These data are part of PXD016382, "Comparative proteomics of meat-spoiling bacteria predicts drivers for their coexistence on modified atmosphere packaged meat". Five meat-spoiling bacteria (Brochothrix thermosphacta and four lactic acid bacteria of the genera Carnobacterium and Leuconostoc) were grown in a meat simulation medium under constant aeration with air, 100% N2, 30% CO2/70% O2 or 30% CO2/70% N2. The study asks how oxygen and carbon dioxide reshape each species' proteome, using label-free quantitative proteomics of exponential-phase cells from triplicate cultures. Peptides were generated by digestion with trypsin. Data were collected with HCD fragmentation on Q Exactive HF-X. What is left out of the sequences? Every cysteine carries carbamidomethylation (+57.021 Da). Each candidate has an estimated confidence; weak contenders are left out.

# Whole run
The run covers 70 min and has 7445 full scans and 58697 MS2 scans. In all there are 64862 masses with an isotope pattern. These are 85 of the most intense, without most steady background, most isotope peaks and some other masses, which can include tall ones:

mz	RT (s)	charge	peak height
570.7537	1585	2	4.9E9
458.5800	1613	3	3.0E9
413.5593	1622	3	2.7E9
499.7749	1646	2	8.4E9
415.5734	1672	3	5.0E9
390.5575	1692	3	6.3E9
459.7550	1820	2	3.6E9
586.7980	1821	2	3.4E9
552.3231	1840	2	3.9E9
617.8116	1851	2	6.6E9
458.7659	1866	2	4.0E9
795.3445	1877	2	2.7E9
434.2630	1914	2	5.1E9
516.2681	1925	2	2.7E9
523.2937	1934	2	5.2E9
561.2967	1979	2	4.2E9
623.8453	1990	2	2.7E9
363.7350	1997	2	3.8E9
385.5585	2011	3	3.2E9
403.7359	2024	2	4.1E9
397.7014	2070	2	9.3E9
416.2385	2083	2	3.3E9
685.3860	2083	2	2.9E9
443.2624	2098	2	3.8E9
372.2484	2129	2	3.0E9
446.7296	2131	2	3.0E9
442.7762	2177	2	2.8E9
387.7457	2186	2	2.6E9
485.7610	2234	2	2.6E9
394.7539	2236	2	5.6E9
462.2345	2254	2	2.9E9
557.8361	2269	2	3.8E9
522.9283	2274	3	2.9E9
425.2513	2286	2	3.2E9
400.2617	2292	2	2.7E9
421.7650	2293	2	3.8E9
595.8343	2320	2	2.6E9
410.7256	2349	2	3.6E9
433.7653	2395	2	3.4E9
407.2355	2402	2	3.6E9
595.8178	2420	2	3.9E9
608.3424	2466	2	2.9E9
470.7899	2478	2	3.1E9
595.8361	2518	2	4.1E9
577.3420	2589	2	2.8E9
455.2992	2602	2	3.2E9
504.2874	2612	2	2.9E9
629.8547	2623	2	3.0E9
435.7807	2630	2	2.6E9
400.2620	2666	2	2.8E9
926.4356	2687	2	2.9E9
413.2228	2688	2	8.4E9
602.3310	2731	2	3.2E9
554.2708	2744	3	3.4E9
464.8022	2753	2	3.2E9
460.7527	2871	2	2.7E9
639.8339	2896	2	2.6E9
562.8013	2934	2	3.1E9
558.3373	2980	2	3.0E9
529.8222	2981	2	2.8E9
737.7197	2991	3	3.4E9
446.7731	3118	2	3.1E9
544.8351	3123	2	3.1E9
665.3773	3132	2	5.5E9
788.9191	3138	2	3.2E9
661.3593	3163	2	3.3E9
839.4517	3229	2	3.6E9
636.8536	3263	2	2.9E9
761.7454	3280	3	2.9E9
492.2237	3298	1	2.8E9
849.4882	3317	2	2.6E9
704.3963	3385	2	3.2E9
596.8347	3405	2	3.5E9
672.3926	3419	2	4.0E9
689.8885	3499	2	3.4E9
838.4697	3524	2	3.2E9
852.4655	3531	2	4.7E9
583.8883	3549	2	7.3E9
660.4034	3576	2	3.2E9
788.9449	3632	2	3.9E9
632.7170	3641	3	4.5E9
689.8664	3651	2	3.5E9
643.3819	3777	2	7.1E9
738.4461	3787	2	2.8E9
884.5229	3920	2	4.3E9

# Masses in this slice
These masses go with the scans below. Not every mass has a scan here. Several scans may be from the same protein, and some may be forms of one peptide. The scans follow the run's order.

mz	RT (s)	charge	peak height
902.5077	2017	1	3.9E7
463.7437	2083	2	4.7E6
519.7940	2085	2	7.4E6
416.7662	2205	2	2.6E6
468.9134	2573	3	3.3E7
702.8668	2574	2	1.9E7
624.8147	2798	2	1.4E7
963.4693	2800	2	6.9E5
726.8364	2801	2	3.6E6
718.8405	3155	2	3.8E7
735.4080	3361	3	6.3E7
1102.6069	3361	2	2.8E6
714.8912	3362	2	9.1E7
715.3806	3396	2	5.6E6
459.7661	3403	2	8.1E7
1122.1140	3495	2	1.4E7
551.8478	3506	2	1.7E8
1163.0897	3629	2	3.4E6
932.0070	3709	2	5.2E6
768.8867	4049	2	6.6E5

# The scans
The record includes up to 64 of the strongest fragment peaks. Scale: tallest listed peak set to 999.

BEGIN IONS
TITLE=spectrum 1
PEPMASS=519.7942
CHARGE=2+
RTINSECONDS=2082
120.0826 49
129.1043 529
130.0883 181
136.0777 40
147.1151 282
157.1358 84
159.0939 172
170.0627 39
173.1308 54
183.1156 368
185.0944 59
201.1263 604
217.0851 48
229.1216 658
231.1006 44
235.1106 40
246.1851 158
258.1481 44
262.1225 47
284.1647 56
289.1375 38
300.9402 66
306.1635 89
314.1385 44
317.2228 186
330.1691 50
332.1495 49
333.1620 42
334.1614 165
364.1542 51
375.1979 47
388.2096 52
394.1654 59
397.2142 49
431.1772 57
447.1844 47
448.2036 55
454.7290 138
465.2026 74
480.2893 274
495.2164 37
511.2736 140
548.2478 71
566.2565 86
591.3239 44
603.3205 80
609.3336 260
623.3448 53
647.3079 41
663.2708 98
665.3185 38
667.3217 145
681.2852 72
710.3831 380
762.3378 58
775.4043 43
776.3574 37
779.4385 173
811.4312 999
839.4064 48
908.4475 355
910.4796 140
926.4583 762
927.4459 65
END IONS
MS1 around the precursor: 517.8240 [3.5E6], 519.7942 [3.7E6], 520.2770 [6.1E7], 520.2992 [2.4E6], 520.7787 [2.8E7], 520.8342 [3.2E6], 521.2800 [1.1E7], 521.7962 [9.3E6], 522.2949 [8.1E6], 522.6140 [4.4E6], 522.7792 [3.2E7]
Assignments: 147.1151 -> y1, 623.3448 -> y5, 779.4385 -> y7, 910.4796 -> y8, 130.0883 -> y1-NH3, 258.1481 -> y2-H2O, 511.2736 -> precursor-NH3++, 136.0777 -> immonium Y
Likeliest peptide: KMGVYALEK
Confidence in the match: very likely, 90%
Protein: Glycosyltransferase family 4 protein (CNY62_02900, A0A1D2KXV3)

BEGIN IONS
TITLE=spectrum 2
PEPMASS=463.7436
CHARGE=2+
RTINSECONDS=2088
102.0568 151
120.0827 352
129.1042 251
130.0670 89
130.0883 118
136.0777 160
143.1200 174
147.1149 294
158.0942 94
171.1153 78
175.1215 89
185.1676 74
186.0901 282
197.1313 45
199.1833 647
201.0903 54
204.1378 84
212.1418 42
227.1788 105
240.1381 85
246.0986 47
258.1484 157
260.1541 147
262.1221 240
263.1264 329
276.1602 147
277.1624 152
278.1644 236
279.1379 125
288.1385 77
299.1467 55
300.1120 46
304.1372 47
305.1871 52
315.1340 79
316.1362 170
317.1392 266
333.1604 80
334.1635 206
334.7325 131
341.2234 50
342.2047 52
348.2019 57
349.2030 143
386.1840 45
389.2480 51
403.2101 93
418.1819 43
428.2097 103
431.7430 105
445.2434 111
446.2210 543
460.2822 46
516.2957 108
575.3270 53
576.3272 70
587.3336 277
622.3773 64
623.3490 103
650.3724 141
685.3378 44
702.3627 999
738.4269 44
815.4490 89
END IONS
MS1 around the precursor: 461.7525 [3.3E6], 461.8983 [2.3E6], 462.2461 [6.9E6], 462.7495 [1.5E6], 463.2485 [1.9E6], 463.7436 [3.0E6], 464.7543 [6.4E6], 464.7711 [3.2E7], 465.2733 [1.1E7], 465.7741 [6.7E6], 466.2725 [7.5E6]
Assignments: 147.1149 -> y1, 276.1602 -> y2, 389.2480 -> y3, 460.2822 -> y4, 623.3490 -> y5, 304.1372 -> b3, 129.1042 -> y1-H2O, 130.0883 -> y1-NH3, 258.1484 -> y2-H2O, 240.1381 -> b3-CH4SO, 431.7430 -> precursor-CH4SO++, 102.0568 -> immonium E, 136.0777 -> immonium Y
Likeliest peptide: M[+15.9949]GVYALEK
Confidence in the match: very likely, 90%
Protein: Glycosyltransferase family 4 protein (CNY62_02900, A0A1D2KXV3)

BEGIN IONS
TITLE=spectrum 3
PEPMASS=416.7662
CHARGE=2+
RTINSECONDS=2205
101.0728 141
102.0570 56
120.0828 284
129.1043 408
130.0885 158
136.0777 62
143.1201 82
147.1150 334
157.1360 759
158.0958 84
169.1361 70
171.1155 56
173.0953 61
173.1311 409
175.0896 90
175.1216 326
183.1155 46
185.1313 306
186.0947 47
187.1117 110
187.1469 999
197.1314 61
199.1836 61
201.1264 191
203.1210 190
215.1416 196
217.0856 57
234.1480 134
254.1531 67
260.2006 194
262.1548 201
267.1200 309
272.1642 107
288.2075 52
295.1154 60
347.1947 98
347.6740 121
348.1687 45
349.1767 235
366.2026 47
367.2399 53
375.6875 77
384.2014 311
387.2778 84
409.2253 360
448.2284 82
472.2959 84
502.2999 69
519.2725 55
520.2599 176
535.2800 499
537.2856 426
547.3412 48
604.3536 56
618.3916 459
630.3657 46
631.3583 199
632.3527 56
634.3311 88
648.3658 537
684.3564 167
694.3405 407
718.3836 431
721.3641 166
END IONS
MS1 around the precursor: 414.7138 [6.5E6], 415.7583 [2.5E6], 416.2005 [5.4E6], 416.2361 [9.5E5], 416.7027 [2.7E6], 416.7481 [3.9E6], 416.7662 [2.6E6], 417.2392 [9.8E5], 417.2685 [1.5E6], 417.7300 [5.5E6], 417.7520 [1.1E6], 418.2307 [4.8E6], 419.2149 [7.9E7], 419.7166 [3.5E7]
Assignments: 147.1150 -> y1, 234.1480 -> y2, 618.3916 -> y6, 215.1416 -> b2, 129.1043 -> y1-H2O, 130.0885 -> y1-NH3, 197.1314 -> b2-H2O, 367.2399 -> b4-H2O, 187.1469 -> a2
Likeliest peptide: TIAVTISK
Confidence in the match: very likely, 95%
Protein: 5-formyltetrahydrofolate cyclo-ligase (CNY62_01895, A0A1D2LGT9)

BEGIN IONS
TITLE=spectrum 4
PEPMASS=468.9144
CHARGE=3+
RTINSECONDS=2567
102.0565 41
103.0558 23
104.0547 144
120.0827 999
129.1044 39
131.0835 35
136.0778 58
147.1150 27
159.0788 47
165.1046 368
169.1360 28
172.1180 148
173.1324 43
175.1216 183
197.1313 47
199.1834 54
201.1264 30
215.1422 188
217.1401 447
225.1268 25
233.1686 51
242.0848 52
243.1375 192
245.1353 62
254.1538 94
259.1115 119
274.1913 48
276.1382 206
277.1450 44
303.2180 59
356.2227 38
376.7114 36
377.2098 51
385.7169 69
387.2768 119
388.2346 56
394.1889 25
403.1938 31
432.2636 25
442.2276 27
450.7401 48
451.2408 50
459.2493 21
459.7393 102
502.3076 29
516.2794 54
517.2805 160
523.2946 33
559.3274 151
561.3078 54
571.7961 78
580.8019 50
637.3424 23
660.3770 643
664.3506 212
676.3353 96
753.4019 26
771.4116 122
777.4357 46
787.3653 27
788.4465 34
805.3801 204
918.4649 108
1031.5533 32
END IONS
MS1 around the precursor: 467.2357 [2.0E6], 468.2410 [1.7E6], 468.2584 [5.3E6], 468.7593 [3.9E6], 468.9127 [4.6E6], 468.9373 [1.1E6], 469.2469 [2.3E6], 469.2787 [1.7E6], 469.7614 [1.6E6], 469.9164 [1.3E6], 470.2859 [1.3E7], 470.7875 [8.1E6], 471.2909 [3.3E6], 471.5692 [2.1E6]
Assignments: 175.1216 -> y1, 303.2180 -> y2, 432.2636 -> y3, 561.3078 -> y4, 676.3353 -> y5, 805.3801 -> y6, 403.1938 -> y6++, 918.4649 -> y7, 459.7393 -> y7++, 1031.5533 -> y8, 516.2794 -> y8++, 580.8019 -> y9++, 637.3424 -> y10++, 245.1353 -> b2, 787.3653 -> y6-H2O, 394.1889 -> y6-H2O++, 571.7961 -> y9-H2O++, 217.1401 -> a2, 356.2227 -> internal IEL, 102.0565 -> immonium E, 104.0547 -> immonium M
Likeliest peptide: MIELIEDEEKR
Confidence in the match: near certain, 99%
Protein: Glycosyltransferase family 4 protein (CNY62_02900, A0A1D2KXV3)

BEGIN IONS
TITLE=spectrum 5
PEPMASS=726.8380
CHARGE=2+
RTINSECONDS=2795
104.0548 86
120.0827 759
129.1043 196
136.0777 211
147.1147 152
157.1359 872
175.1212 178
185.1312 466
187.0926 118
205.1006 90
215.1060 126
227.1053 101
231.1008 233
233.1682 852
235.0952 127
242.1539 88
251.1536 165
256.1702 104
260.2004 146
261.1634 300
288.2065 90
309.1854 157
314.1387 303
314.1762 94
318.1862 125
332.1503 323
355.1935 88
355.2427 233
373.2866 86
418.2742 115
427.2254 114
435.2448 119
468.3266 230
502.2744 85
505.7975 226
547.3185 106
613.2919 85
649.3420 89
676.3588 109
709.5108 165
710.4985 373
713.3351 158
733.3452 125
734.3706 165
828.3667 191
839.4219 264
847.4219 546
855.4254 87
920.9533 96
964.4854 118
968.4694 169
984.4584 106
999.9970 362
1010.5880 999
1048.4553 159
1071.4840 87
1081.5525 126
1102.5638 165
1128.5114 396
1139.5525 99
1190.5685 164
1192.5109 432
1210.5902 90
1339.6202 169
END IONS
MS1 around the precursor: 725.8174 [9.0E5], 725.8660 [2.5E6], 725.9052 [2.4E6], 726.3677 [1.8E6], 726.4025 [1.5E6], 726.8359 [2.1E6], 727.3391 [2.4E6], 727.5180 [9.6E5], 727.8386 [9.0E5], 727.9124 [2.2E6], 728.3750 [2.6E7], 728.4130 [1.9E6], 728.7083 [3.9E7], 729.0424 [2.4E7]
Assignments: 175.1212 -> y1, 435.2448 -> y3, 713.3351 -> y5, 828.3667 -> y6, 1048.4553 -> y8, 1192.5109 -> y10, 261.1634 -> b2, 318.1862 -> b3, 649.3420 -> y5-CH4SO, 984.4584 -> y8-CH4SO, 1071.4840 -> y9-CH4SO, 1128.5114 -> y10-CH4SO, 233.1682 -> a2, 104.0548 -> immonium M, 120.0827 -> immonium F, 136.0777 -> immonium Y
Likeliest peptide: IFGSGYDYDLM[+15.9949]R
Confidence in the match: near certain, 99%
Protein: Glycosyltransferase family 4 protein (CNY62_02900, A0A1D2KXV3)

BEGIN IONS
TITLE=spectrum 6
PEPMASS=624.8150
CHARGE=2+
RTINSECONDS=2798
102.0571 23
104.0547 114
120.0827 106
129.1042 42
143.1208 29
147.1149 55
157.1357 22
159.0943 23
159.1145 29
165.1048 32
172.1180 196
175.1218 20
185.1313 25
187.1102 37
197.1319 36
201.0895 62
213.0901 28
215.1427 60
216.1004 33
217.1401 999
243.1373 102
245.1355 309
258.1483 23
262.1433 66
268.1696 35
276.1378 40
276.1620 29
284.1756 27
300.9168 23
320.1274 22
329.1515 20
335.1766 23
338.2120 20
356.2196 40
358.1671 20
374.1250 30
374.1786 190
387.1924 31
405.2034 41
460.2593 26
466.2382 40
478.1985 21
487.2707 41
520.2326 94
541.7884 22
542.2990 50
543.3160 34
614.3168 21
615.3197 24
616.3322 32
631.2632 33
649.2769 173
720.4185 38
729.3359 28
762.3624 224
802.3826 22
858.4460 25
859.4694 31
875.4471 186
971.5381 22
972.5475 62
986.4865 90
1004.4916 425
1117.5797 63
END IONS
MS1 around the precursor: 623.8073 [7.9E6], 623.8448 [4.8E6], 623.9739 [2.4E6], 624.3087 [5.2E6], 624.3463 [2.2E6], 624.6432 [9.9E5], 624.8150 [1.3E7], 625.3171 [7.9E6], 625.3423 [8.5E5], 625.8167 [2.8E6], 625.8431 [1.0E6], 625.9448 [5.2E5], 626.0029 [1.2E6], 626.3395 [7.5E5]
Relative to scan 4, this peptide measures about 156.11 Da lighter. The peaks in common include that scan's b2. Moved by the same mass: that scan's y2 to 147.1149 (y1 here), y3 to 276.1620 (y2 here), y4 to 405.2034 (y3 here), y5 to 520.2326 (y4 here), y6 to 649.2769 (y5 here).
Assignments: 147.1149 -> y1, 276.1620 -> y2, 405.2034 -> y3, 520.2326 -> y4, 649.2769 -> y5, 762.3624 -> y6, 875.4471 -> y7, 1004.4916 -> y8, 1117.5797 -> y9, 245.1355 -> b2, 374.1786 -> b3, 487.2707 -> b4, 129.1042 -> y1-H2O, 258.1483 -> y2-H2O, 387.1924 -> y3-H2O, 631.2632 -> y5-H2O, 986.4865 -> y8-H2O, 217.1401 -> a2, 215.1427 -> internal IE-CO, 243.1373 -> internal IE, 358.1671 -> internal IED, 374.1250 -> internal EDE, 102.0571 -> immonium E, 104.0547 -> immonium M
Likeliest peptide: MIELIEDEEK
Confidence in the match: near certain, 99%
Protein: Glycosyltransferase family 4 protein (CNY62_02900, A0A1D2KXV3)

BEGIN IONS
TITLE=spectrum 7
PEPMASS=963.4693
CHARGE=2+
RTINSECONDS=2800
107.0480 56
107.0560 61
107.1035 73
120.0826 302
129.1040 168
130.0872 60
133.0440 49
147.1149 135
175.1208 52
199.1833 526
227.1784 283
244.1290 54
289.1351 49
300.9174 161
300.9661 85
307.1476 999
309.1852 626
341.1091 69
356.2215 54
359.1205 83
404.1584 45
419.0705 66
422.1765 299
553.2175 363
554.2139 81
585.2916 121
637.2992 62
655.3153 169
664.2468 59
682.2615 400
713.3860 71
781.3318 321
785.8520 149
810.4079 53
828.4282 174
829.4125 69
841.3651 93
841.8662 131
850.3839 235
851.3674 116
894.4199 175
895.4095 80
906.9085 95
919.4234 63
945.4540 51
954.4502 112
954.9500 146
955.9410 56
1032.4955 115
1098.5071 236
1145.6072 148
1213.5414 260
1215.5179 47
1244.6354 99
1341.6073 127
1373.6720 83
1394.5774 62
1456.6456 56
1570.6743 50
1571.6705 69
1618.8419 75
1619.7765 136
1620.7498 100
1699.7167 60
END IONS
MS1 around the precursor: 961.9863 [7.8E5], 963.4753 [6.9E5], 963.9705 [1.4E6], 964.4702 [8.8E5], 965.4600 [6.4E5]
Assignments: 147.1149 -> y1, 307.1476 -> y2, 422.1765 -> y3, 553.2175 -> y4, 682.2615 -> y5, 781.3318 -> y6, 894.4199 -> y7, 1098.5071 -> y9, 1213.5414 -> y10, 1341.6073 -> y11, 1456.6456 -> y12, 1570.6743 -> y13, 785.8520 -> y13++, 1699.7167 -> y14, 850.3839 -> y14++, 906.9085 -> y15++, 227.1784 -> b2, 356.2215 -> b3, 585.2916 -> b5, 713.3860 -> b6, 828.4282 -> b7, 1032.4955 -> b9, 1145.6072 -> b10, 1244.6354 -> b11, 1373.6720 -> b12, 1619.7765 -> b14, 129.1040 -> y1-H2O, 130.0872 -> y1-NH3, 289.1351 -> y2-H2O, 404.1584 -> y3-H2O, 664.2468 -> y5-H2O, 841.3651 -> y14-H2O++, 841.8662 -> y14-NH3++, 810.4079 -> b7-H2O, 199.1833 -> a2, 954.4502 -> precursor-H2O++, 954.9500 -> precursor-NH3++, 244.1290 -> internal DK, 359.1205 -> internal END, 120.0826 -> immonium F, 133.0440 -> immonium C(cam), 1571.6705 -> y13 isotope
Likeliest peptide: LIENDKDGFIVEMDCK
Confidence in the match: near certain, 99%
Protein: Glycosyltransferase family 4 protein (CNY62_02900, A0A1D2KXV3)

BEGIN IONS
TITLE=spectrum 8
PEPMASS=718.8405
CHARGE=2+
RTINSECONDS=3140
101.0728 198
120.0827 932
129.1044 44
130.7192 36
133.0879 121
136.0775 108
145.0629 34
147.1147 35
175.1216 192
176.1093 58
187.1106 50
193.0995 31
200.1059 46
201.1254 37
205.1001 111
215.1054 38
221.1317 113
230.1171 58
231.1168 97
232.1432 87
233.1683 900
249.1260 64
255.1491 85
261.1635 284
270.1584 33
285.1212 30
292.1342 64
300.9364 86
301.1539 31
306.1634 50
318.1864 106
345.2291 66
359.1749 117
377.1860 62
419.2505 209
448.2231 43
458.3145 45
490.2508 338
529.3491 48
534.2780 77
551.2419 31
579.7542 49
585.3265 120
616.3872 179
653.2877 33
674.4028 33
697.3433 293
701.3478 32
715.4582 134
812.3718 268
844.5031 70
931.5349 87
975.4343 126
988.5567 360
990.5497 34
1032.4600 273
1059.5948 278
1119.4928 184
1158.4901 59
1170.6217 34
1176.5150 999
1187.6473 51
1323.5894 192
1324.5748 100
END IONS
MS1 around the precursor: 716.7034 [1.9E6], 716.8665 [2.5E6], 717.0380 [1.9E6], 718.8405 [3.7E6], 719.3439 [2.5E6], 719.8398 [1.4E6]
Against scan 5, the neutral mass is about 15.99 Da lighter. Shared peaks include scan 5's b2, b3 and y1. Moved by the same mass: scan 5's y3 to 419.2505, y5 to 697.3433, y6 to 812.3718, y8 to 1032.4600, y10 to 1176.5150.
Assignments: 175.1216 -> y1, 306.1634 -> y2, 419.2505 -> y3, 534.2780 -> y4, 697.3433 -> y5, 812.3718 -> y6, 975.4343 -> y7, 1032.4600 -> y8, 1119.4928 -> y9, 1176.5150 -> y10, 1323.5894 -> y11, 261.1635 -> b2, 318.1864 -> b3, 551.2419 -> y9-H2O++, 579.7542 -> y10-H2O++, 653.2877 -> y11-H2O++, 233.1683 -> a2, 145.0629 -> internal GS, 205.1001 -> internal FG, 292.1342 -> internal FGS, 120.0827 -> immonium F, 136.0775 -> immonium Y
Likeliest peptide: IFGSGYDYDLMR
Confidence in the match: near certain, 99%
Protein: Glycosyltransferase family 4 protein (CNY62_02900, A0A1D2KXV3)

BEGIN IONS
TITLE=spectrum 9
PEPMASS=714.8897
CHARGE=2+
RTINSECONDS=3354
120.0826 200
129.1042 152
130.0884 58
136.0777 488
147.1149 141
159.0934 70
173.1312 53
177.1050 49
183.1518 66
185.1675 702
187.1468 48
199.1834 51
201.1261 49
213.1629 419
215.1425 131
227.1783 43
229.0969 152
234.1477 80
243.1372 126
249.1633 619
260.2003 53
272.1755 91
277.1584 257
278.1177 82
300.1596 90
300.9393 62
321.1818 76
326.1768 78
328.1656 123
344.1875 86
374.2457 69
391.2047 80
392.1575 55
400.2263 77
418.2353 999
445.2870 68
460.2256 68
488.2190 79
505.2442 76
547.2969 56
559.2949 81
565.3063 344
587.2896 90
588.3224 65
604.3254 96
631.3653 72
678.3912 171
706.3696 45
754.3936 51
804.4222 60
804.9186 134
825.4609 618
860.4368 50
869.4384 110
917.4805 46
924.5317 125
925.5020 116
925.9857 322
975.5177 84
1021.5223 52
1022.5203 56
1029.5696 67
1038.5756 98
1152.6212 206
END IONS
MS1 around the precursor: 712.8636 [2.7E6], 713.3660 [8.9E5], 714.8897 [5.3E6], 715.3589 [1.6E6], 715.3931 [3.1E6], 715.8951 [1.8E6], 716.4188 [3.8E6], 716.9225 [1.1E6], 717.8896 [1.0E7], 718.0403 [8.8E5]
Assignments: 147.1149 -> y1, 234.1477 -> y2, 321.1818 -> y3, 418.2353 -> y4, 565.3063 -> y5, 678.3912 -> y6, 825.4609 -> y7, 924.5317 -> y8, 1038.5756 -> y9, 1152.6212 -> y10, 277.1584 -> b2, 391.2047 -> b3, 505.2442 -> b4, 129.1042 -> y1-H2O, 130.0884 -> y1-NH3, 400.2263 -> y4-H2O, 547.2969 -> y5-H2O, 488.2190 -> b4-NH3, 587.2896 -> b5-NH3, 249.1633 -> a2, 706.3696 -> precursor-NH3++, 229.0969 -> internal NN, 278.1177 -> internal YN, 328.1656 -> internal NNV, 120.0826 -> immonium F, 136.0777 -> immonium Y
Likeliest peptide: LYNNVFLFPSSK
Confidence in the match: near certain, 99%
Protein: Glycosyltransferase family 4 protein (CNY62_02900, A0A1D2KXV3)

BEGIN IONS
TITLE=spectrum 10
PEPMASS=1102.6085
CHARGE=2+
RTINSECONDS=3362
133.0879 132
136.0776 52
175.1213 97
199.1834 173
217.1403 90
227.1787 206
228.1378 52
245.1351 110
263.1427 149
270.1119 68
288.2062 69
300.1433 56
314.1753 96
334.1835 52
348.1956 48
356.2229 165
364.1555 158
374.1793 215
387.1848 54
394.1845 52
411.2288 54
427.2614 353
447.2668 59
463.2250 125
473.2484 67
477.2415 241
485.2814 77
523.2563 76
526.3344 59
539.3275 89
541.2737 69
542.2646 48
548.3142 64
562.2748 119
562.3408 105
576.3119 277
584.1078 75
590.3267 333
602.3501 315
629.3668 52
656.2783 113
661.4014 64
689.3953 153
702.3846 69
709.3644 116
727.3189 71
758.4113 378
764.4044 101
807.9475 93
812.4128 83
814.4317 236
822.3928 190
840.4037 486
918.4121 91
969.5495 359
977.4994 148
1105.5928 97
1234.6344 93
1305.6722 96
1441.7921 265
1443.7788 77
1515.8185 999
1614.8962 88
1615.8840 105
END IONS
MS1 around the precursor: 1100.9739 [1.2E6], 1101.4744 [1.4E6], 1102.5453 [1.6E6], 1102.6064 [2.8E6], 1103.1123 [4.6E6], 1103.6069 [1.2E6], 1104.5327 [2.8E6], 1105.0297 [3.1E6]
Assignments: 175.1213 -> y1, 288.2062 -> y2, 602.3501 -> y4, 814.4317 -> y6, 977.4994 -> y7, 1105.5928 -> y8, 1234.6344 -> y9, 1305.6722 -> y10, 1515.8185 -> y12, 758.4113 -> y12++, 1614.8962 -> y13, 807.9475 -> y13++, 227.1787 -> b2, 356.2229 -> b3, 427.2614 -> b4, 590.3267 -> b5, 689.3953 -> b6, 199.1834 -> a2, 661.4014 -> a6, 263.1427 -> internal YV, 314.1753 -> internal IEA, 334.1835 -> internal AYV, 364.1555 -> internal EAY, 411.2288 -> internal PIAE, 463.2250 -> internal EAYV, 477.2415 -> internal IEAY, 539.3275 -> internal PIAEK, 136.0776 -> immonium Y
Likeliest peptide: LIEAYVPIAEKYPDWQLR
Confidence in the match: near certain, 99%
Protein: Glycosyltransferase family 4 protein (CNY62_02900, A0A1D2KXV3)

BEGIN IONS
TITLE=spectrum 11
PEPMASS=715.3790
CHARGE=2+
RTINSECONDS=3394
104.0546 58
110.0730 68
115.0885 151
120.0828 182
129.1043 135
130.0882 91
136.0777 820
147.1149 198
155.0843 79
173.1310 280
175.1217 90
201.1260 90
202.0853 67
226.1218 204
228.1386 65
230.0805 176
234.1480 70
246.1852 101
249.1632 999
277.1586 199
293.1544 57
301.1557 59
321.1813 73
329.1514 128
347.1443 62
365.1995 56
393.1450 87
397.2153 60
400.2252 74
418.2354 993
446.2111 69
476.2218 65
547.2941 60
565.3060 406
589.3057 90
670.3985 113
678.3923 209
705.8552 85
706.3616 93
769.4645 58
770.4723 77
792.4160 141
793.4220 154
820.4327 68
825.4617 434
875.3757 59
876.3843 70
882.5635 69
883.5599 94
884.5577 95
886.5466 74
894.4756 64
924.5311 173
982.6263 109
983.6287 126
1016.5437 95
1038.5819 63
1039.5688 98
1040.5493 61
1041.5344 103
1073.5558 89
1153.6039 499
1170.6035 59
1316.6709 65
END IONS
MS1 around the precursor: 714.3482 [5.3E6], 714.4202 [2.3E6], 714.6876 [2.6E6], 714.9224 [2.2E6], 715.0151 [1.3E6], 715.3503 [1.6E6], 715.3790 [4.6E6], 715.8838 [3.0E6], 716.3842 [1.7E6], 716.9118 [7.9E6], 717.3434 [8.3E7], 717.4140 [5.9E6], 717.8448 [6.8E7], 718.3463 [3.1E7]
Against scan 9, this peptide measures about 0.98 Da heavier. Shared peaks include scan 9's y2, y3, y4, y5, y6, y7, y8 and y9. Shifted by that mass: that scan's y10 to 1153.6039.
Assignments: 147.1149 -> y1, 234.1480 -> y2, 321.1813 -> y3, 418.2354 -> y4, 565.3060 -> y5, 678.3923 -> y6, 825.4617 -> y7, 924.5311 -> y8, 1038.5819 -> y9, 1153.6039 -> y10, 1316.6709 -> y11, 277.1586 -> b2, 129.1043 -> y1-H2O, 130.0882 -> y1-NH3, 400.2252 -> y4-H2O, 547.2941 -> y5-H2O, 249.1632 -> a2, 202.0853 -> internal N[+0.9840]N-CO, 230.0805 -> internal N[+0.9840]N, 329.1514 -> internal N[+0.9840]NV, 393.1450 -> internal YN[+0.9840]N, 476.2218 -> internal N[+0.9840]NVF, 120.0828 -> immonium F, 136.0777 -> immonium Y
Likeliest peptide: LYN[+0.9840]NVFLFPSSK
Confidence in the match: likely, 65%
Close rivals: LYNN[+0.9840]VFLFPSSK [long shot, 30%]
The doubt is over which residue is modified.
Protein: Glycosyltransferase family 4 protein (CNY62_02900, A0A1D2KXV3)

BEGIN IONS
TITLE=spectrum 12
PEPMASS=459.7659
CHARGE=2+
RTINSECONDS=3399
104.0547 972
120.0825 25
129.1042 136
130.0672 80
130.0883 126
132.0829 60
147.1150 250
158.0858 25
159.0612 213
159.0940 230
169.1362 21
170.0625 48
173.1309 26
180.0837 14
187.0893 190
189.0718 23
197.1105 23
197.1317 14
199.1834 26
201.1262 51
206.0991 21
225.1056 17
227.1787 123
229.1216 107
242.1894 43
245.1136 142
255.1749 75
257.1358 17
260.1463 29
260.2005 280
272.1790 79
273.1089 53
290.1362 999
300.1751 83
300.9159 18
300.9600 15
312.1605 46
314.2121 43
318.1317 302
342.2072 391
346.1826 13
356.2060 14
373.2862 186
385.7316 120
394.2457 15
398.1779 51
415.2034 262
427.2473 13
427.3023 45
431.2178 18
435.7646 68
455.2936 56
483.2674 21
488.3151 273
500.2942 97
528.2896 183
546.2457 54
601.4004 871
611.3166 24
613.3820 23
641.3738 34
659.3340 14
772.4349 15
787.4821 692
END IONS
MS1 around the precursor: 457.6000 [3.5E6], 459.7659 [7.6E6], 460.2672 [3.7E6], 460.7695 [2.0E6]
Assignments: 147.1150 -> y1, 260.2005 -> y2, 373.2862 -> y3, 488.3151 -> y4, 601.4004 -> y5, 787.4821 -> y6, 394.2457 -> y6++, 318.1317 -> b2, 431.2178 -> b3, 546.2457 -> b4, 659.3340 -> b5, 129.1042 -> y1-H2O, 130.0883 -> y1-NH3, 242.1894 -> y2-H2O, 385.7316 -> y6-NH3++, 290.1362 -> a2, 199.1834 -> internal II-CO, 201.1262 -> internal ID-CO, 227.1787 -> internal II, 229.1216 -> internal ID, 272.1790 -> internal WI-CO, 300.1751 -> internal WI, 342.2072 -> internal IDI, 415.2034 -> internal WID, 455.2936 -> internal IDII, 528.2896 -> internal WIDI, 104.0547 -> immonium M, 159.0940 -> immonium W
Likeliest peptide: MWIDIIK
Confidence in the match: near certain, 99%
Protein: Glycosyltransferase family 4 protein (CNY62_02900, A0A1D2KXV3)

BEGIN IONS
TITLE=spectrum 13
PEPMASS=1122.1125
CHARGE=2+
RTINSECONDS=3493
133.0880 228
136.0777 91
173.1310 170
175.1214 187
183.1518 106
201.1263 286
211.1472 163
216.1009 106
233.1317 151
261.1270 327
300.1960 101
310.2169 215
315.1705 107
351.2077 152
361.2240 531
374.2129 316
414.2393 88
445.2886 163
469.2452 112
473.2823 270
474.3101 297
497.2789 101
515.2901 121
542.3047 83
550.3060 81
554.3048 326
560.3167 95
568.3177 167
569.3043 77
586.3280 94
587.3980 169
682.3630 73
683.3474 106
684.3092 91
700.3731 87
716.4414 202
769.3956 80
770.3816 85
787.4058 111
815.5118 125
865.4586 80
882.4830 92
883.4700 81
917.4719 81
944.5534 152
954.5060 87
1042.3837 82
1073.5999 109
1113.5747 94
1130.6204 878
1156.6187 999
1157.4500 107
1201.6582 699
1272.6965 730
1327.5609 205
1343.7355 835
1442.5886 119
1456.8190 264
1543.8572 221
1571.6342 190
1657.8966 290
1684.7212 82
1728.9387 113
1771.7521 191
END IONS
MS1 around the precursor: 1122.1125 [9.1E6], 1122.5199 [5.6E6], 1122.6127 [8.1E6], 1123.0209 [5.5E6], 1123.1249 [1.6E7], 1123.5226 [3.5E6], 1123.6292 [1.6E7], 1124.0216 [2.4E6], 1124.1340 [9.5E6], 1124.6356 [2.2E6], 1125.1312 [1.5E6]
Assignments: 175.1214 -> y1, 361.2240 -> y3, 474.3101 -> y4, 587.3980 -> y5, 716.4414 -> y6, 815.5118 -> y7, 944.5534 -> y8, 1073.5999 -> y9, 1130.6204 -> y10, 1201.6582 -> y11, 1272.6965 -> y12, 1343.7355 -> y13, 1456.8190 -> y14, 1543.8572 -> y15, 1657.8966 -> y16, 1728.9387 -> y17, 201.1263 -> b2, 300.1960 -> b3, 414.2393 -> b4, 515.2901 -> b5, 586.3280 -> b6, 700.3731 -> b7, 787.4058 -> b8, 497.2789 -> b5-H2O, 568.3177 -> b6-H2O, 569.3043 -> b6-NH3, 682.3630 -> b7-H2O, 683.3474 -> b7-NH3, 769.3956 -> b8-H2O, 770.3816 -> b8-NH3, 882.4830 -> b9-H2O, 883.4700 -> b9-NH3, 954.5060 -> b10-NH3, 173.1310 -> a2, 216.1009 -> internal NT, 315.1705 -> internal VNT
Likeliest peptide: TVVNTANSLAAAGEEVEIISVR
Confidence in the match: near certain, 99%
Protein: Glycosyltransferase family 4 protein (CNY62_02900, A0A1D2KXV3)

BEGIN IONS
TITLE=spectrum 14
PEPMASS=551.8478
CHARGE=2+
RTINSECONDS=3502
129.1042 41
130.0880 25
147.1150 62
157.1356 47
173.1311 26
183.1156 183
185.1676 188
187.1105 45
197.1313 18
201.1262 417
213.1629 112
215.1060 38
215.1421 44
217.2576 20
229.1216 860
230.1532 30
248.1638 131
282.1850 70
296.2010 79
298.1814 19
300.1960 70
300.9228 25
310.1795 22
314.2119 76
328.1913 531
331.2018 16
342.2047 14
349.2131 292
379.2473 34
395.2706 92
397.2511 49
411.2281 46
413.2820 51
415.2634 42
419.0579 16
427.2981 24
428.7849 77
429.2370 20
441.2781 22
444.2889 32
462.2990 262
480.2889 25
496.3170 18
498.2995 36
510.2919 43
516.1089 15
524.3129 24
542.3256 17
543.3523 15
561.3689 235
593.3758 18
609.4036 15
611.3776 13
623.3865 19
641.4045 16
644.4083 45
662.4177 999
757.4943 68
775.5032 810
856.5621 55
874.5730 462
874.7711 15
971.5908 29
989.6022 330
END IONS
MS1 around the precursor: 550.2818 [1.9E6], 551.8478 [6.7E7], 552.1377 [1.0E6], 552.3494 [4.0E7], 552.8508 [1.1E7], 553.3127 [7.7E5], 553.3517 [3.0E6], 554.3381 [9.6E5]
Assignments: 147.1150 -> y1, 248.1638 -> y2, 349.2131 -> y3, 462.2990 -> y4, 561.3689 -> y5, 662.4177 -> y6, 775.5032 -> y7, 874.5730 -> y8, 989.6022 -> y9, 229.1216 -> b2, 328.1913 -> b3, 441.2781 -> b4, 542.3256 -> b5, 129.1042 -> y1-H2O, 130.0880 -> y1-NH3, 230.1532 -> y2-H2O, 331.2018 -> y3-H2O, 444.2889 -> y4-H2O, 543.3523 -> y5-H2O, 644.4083 -> y6-H2O, 757.4943 -> y7-H2O, 379.2473 -> y7-H2O++, 856.5621 -> y8-H2O, 428.7849 -> y8-H2O++, 971.5908 -> y9-H2O, 310.1795 -> b3-H2O, 524.3129 -> b5-H2O, 623.3865 -> b6-H2O, 201.1262 -> a2, 300.1960 -> a3, 413.2820 -> a4, 185.1676 -> internal VL-CO, 187.1105 -> internal DV-CO, 197.1313 -> internal LT-H2O, 213.1629 -> internal VL, 215.1060 -> internal DV, 215.1421 -> internal LT, 296.2010 -> internal VLT-H2O, 314.2119 -> internal VLT, 415.2634 -> internal TVLT, 427.2981 -> internal LTVL, 429.2370 -> internal DVLT
Likeliest peptide: LDVLTVLTTK
Confidence in the match: near certain, 99%
Protein: Glycosyltransferase family 4 protein (CNY62_02900, A0A1D2KXV3)

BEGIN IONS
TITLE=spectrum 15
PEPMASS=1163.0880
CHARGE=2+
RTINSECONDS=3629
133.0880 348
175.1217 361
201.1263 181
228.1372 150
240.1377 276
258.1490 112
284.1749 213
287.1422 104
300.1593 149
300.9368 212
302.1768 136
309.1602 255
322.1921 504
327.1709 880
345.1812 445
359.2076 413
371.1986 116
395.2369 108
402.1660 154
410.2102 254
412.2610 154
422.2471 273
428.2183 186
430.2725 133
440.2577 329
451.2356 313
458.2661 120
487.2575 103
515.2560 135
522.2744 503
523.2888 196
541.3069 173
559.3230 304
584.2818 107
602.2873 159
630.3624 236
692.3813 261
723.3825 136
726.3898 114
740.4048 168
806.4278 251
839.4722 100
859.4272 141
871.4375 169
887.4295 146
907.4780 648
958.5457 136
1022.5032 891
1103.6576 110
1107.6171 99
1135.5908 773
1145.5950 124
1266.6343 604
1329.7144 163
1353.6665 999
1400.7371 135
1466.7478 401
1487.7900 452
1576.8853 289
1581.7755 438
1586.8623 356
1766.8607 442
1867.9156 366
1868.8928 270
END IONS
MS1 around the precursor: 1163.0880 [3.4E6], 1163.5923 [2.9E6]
Assignments: 175.1217 -> y1, 322.1921 -> y2, 451.2356 -> y3, 522.2744 -> y4, 692.3813 -> y6, 806.4278 -> y7, 907.4780 -> y8, 1022.5032 -> y9, 1135.5908 -> y10, 1266.6343 -> y11, 1353.6665 -> y12, 1466.7478 -> y13, 1581.7755 -> y14, 1766.8607 -> y16, 1867.9156 -> y17, 258.1490 -> b3, 345.1812 -> b4, 458.2661 -> b5, 559.3230 -> b6, 859.4272 -> b9, 240.1377 -> b3-H2O, 327.1709 -> b4-H2O, 440.2577 -> b5-H2O, 541.3069 -> b6-H2O, 726.3898 -> b8-H2O, 430.2725 -> a5, 201.1263 -> internal SI, 302.1768 -> internal SIT, 371.1986 -> internal GLAE, 402.1660 -> internal TGQD
Likeliest peptide: GSISITGQDLSMLDTNGLAEFR
Confidence in the match: near certain, 99%
Protein: ABC transporter (ATP-binding protein) efflux of cationic peptides bacitracin ABC efflux transporter (yxdL, A0A1D2L950)

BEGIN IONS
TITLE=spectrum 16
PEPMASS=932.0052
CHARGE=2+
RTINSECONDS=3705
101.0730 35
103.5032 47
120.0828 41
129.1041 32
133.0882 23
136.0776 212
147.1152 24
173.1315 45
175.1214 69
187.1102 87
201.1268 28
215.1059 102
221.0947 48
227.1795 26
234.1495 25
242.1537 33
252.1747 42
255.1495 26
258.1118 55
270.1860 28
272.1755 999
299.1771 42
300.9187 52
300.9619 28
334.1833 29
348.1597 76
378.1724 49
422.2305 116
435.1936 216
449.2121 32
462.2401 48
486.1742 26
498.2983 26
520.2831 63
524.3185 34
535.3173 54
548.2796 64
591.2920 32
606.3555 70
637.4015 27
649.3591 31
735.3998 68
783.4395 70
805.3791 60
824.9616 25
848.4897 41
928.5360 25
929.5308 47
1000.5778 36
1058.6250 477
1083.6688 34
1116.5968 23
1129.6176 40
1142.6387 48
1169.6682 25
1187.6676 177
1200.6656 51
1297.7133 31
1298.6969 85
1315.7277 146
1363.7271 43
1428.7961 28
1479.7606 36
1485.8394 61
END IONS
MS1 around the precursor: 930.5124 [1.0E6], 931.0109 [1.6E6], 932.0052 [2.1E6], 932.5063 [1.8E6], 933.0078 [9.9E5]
Assignments: 147.1152 -> y1, 234.1495 -> y2, 422.2305 -> y4, 535.3173 -> y5, 606.3555 -> y6, 735.3998 -> y7, 848.4897 -> y8, 1058.6250 -> y10, 1187.6676 -> y11, 1315.7277 -> y12, 1485.8394 -> y14, 824.9616 -> y15++, 215.1059 -> b2, 378.1724 -> b3, 435.1936 -> b4, 548.2796 -> b5, 805.3791 -> b7, 129.1041 -> y1-H2O, 1169.6682 -> y11-H2O, 1297.7133 -> y12-H2O, 1298.6969 -> y12-NH3, 649.3591 -> y12-H2O++, 187.1102 -> a2, 520.2831 -> a5, 173.1315 -> internal IS-CO, 201.1268 -> internal IS, 221.0947 -> internal YG, 227.1795 -> internal LL, 242.1537 -> internal LQ, 258.1118 -> internal QE, 299.1771 -> internal GLQ, 334.1833 -> internal YGL, 462.2401 -> internal YGLQ, 524.3185 -> internal PLLEA, 637.4015 -> internal PLLEAI, 101.0730 -> immonium Q, 136.0776 -> immonium Y
Likeliest peptide: DVYGLQEPLLEAISTSK
Confidence in the match: near certain, 99%
Protein: 5-formyltetrahydrofolate cyclo-ligase (CNY62_01895, A0A1D2LGT9)

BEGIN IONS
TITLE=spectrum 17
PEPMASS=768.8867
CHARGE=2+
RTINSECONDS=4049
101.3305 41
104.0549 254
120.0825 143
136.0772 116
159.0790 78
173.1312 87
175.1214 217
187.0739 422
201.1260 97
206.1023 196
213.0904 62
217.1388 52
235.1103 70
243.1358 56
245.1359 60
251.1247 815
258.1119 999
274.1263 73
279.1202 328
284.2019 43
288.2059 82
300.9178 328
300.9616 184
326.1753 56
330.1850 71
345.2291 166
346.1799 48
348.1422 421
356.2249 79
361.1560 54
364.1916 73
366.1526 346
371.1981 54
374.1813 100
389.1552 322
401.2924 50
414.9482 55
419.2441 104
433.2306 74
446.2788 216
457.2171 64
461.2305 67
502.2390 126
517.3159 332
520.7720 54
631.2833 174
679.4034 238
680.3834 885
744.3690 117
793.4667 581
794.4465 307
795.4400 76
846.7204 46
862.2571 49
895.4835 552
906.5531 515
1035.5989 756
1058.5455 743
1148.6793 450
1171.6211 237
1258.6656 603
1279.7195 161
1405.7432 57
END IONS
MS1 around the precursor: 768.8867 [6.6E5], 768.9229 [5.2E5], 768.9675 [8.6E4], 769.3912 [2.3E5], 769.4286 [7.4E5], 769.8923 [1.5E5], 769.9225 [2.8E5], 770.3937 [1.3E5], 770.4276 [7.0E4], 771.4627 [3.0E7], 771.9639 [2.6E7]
Assignments: 175.1214 -> y1, 288.2059 -> y2, 401.2924 -> y3, 679.4034 -> y5, 895.4835 -> y7, 1058.5455 -> y8, 1171.6211 -> y9, 1258.6656 -> y10, 1405.7432 -> y11, 279.1202 -> b2, 366.1526 -> b3, 520.7720 -> y8-H2O++, 348.1422 -> b3-H2O, 461.2305 -> b4-H2O, 251.1247 -> a2, 346.1799 -> internal SLY-H2O, 364.1916 -> internal SLY, 104.0549 -> immonium M, 120.0825 -> immonium F, 136.0772 -> immonium Y
Likeliest peptide: MFSLYTDFMLIR
Confidence in the match: very likely, 90%
Protein: Glycosyltransferase family 4 protein (CNY62_02900, A0A1D2KXV3)

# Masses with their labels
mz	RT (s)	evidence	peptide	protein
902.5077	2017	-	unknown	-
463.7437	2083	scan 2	M[+15.9949]GVYALEK	Glycosyltransferase family 4 protein (A0A1D2KXV3)
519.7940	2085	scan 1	KMGVYALEK	Glycosyltransferase family 4 protein (A0A1D2KXV3)
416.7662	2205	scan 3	TIAVTISK	5-formyltetrahydrofolate cyclo-ligase (A0A1D2LGT9)
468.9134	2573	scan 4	MIELIEDEEKR	Glycosyltransferase family 4 protein (A0A1D2KXV3)
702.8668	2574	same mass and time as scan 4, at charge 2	MIELIEDEEKR	Glycosyltransferase family 4 protein (A0A1D2KXV3)
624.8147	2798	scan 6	MIELIEDEEK	Glycosyltransferase family 4 protein (A0A1D2KXV3)
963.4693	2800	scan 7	LIENDKDGFIVEMDCK	Glycosyltransferase family 4 protein (A0A1D2KXV3)
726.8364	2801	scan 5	IFGSGYDYDLM[+15.9949]R	Glycosyltransferase family 4 protein (A0A1D2KXV3)
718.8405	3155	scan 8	IFGSGYDYDLMR	Glycosyltransferase family 4 protein (A0A1D2KXV3)
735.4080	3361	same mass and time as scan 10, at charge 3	LIEAYVPIAEKYPDWQLR	Glycosyltransferase family 4 protein (A0A1D2KXV3)
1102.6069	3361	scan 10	LIEAYVPIAEKYPDWQLR	Glycosyltransferase family 4 protein (A0A1D2KXV3)
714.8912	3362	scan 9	LYNNVFLFPSSK	Glycosyltransferase family 4 protein (A0A1D2KXV3)
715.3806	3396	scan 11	LYN[+0.9840]NVFLFPSSK (site uncertain)	Glycosyltransferase family 4 protein (A0A1D2KXV3)
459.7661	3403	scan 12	MWIDIIK	Glycosyltransferase family 4 protein (A0A1D2KXV3)
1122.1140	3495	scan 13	TVVNTANSLAAAGEEVEIISVR	Glycosyltransferase family 4 protein (A0A1D2KXV3)
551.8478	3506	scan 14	LDVLTVLTTK	Glycosyltransferase family 4 protein (A0A1D2KXV3)
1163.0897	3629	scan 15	GSISITGQDLSMLDTNGLAEFR	yxdL
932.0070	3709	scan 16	DVYGLQEPLLEAISTSK	5-formyltetrahydrofolate cyclo-ligase (A0A1D2LGT9)
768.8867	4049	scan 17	MFSLYTDFMLIR	Glycosyltransferase family 4 protein (A0A1D2KXV3)

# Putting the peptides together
- Scans 1, 2, 4, 5, 6, 7, 8, 9, 10, 11, 12, 13, 14 and 17: 12 peptides of Glycosyltransferase family 4 protein (CNY62_02900, A0A1D2KXV3). These scans cover residues 19-40, 96-107, 164-173, 225-254, 262-273, 319-334, 341-351, 353-361 and 373-379 of its 383 residues.
- Scans 3 and 16: 2 peptides of 5-formyltetrahydrofolate cyclo-ligase (CNY62_01895, A0A1D2LGT9). These scans cover residues 45-52 and 97-113 of its 180 residues.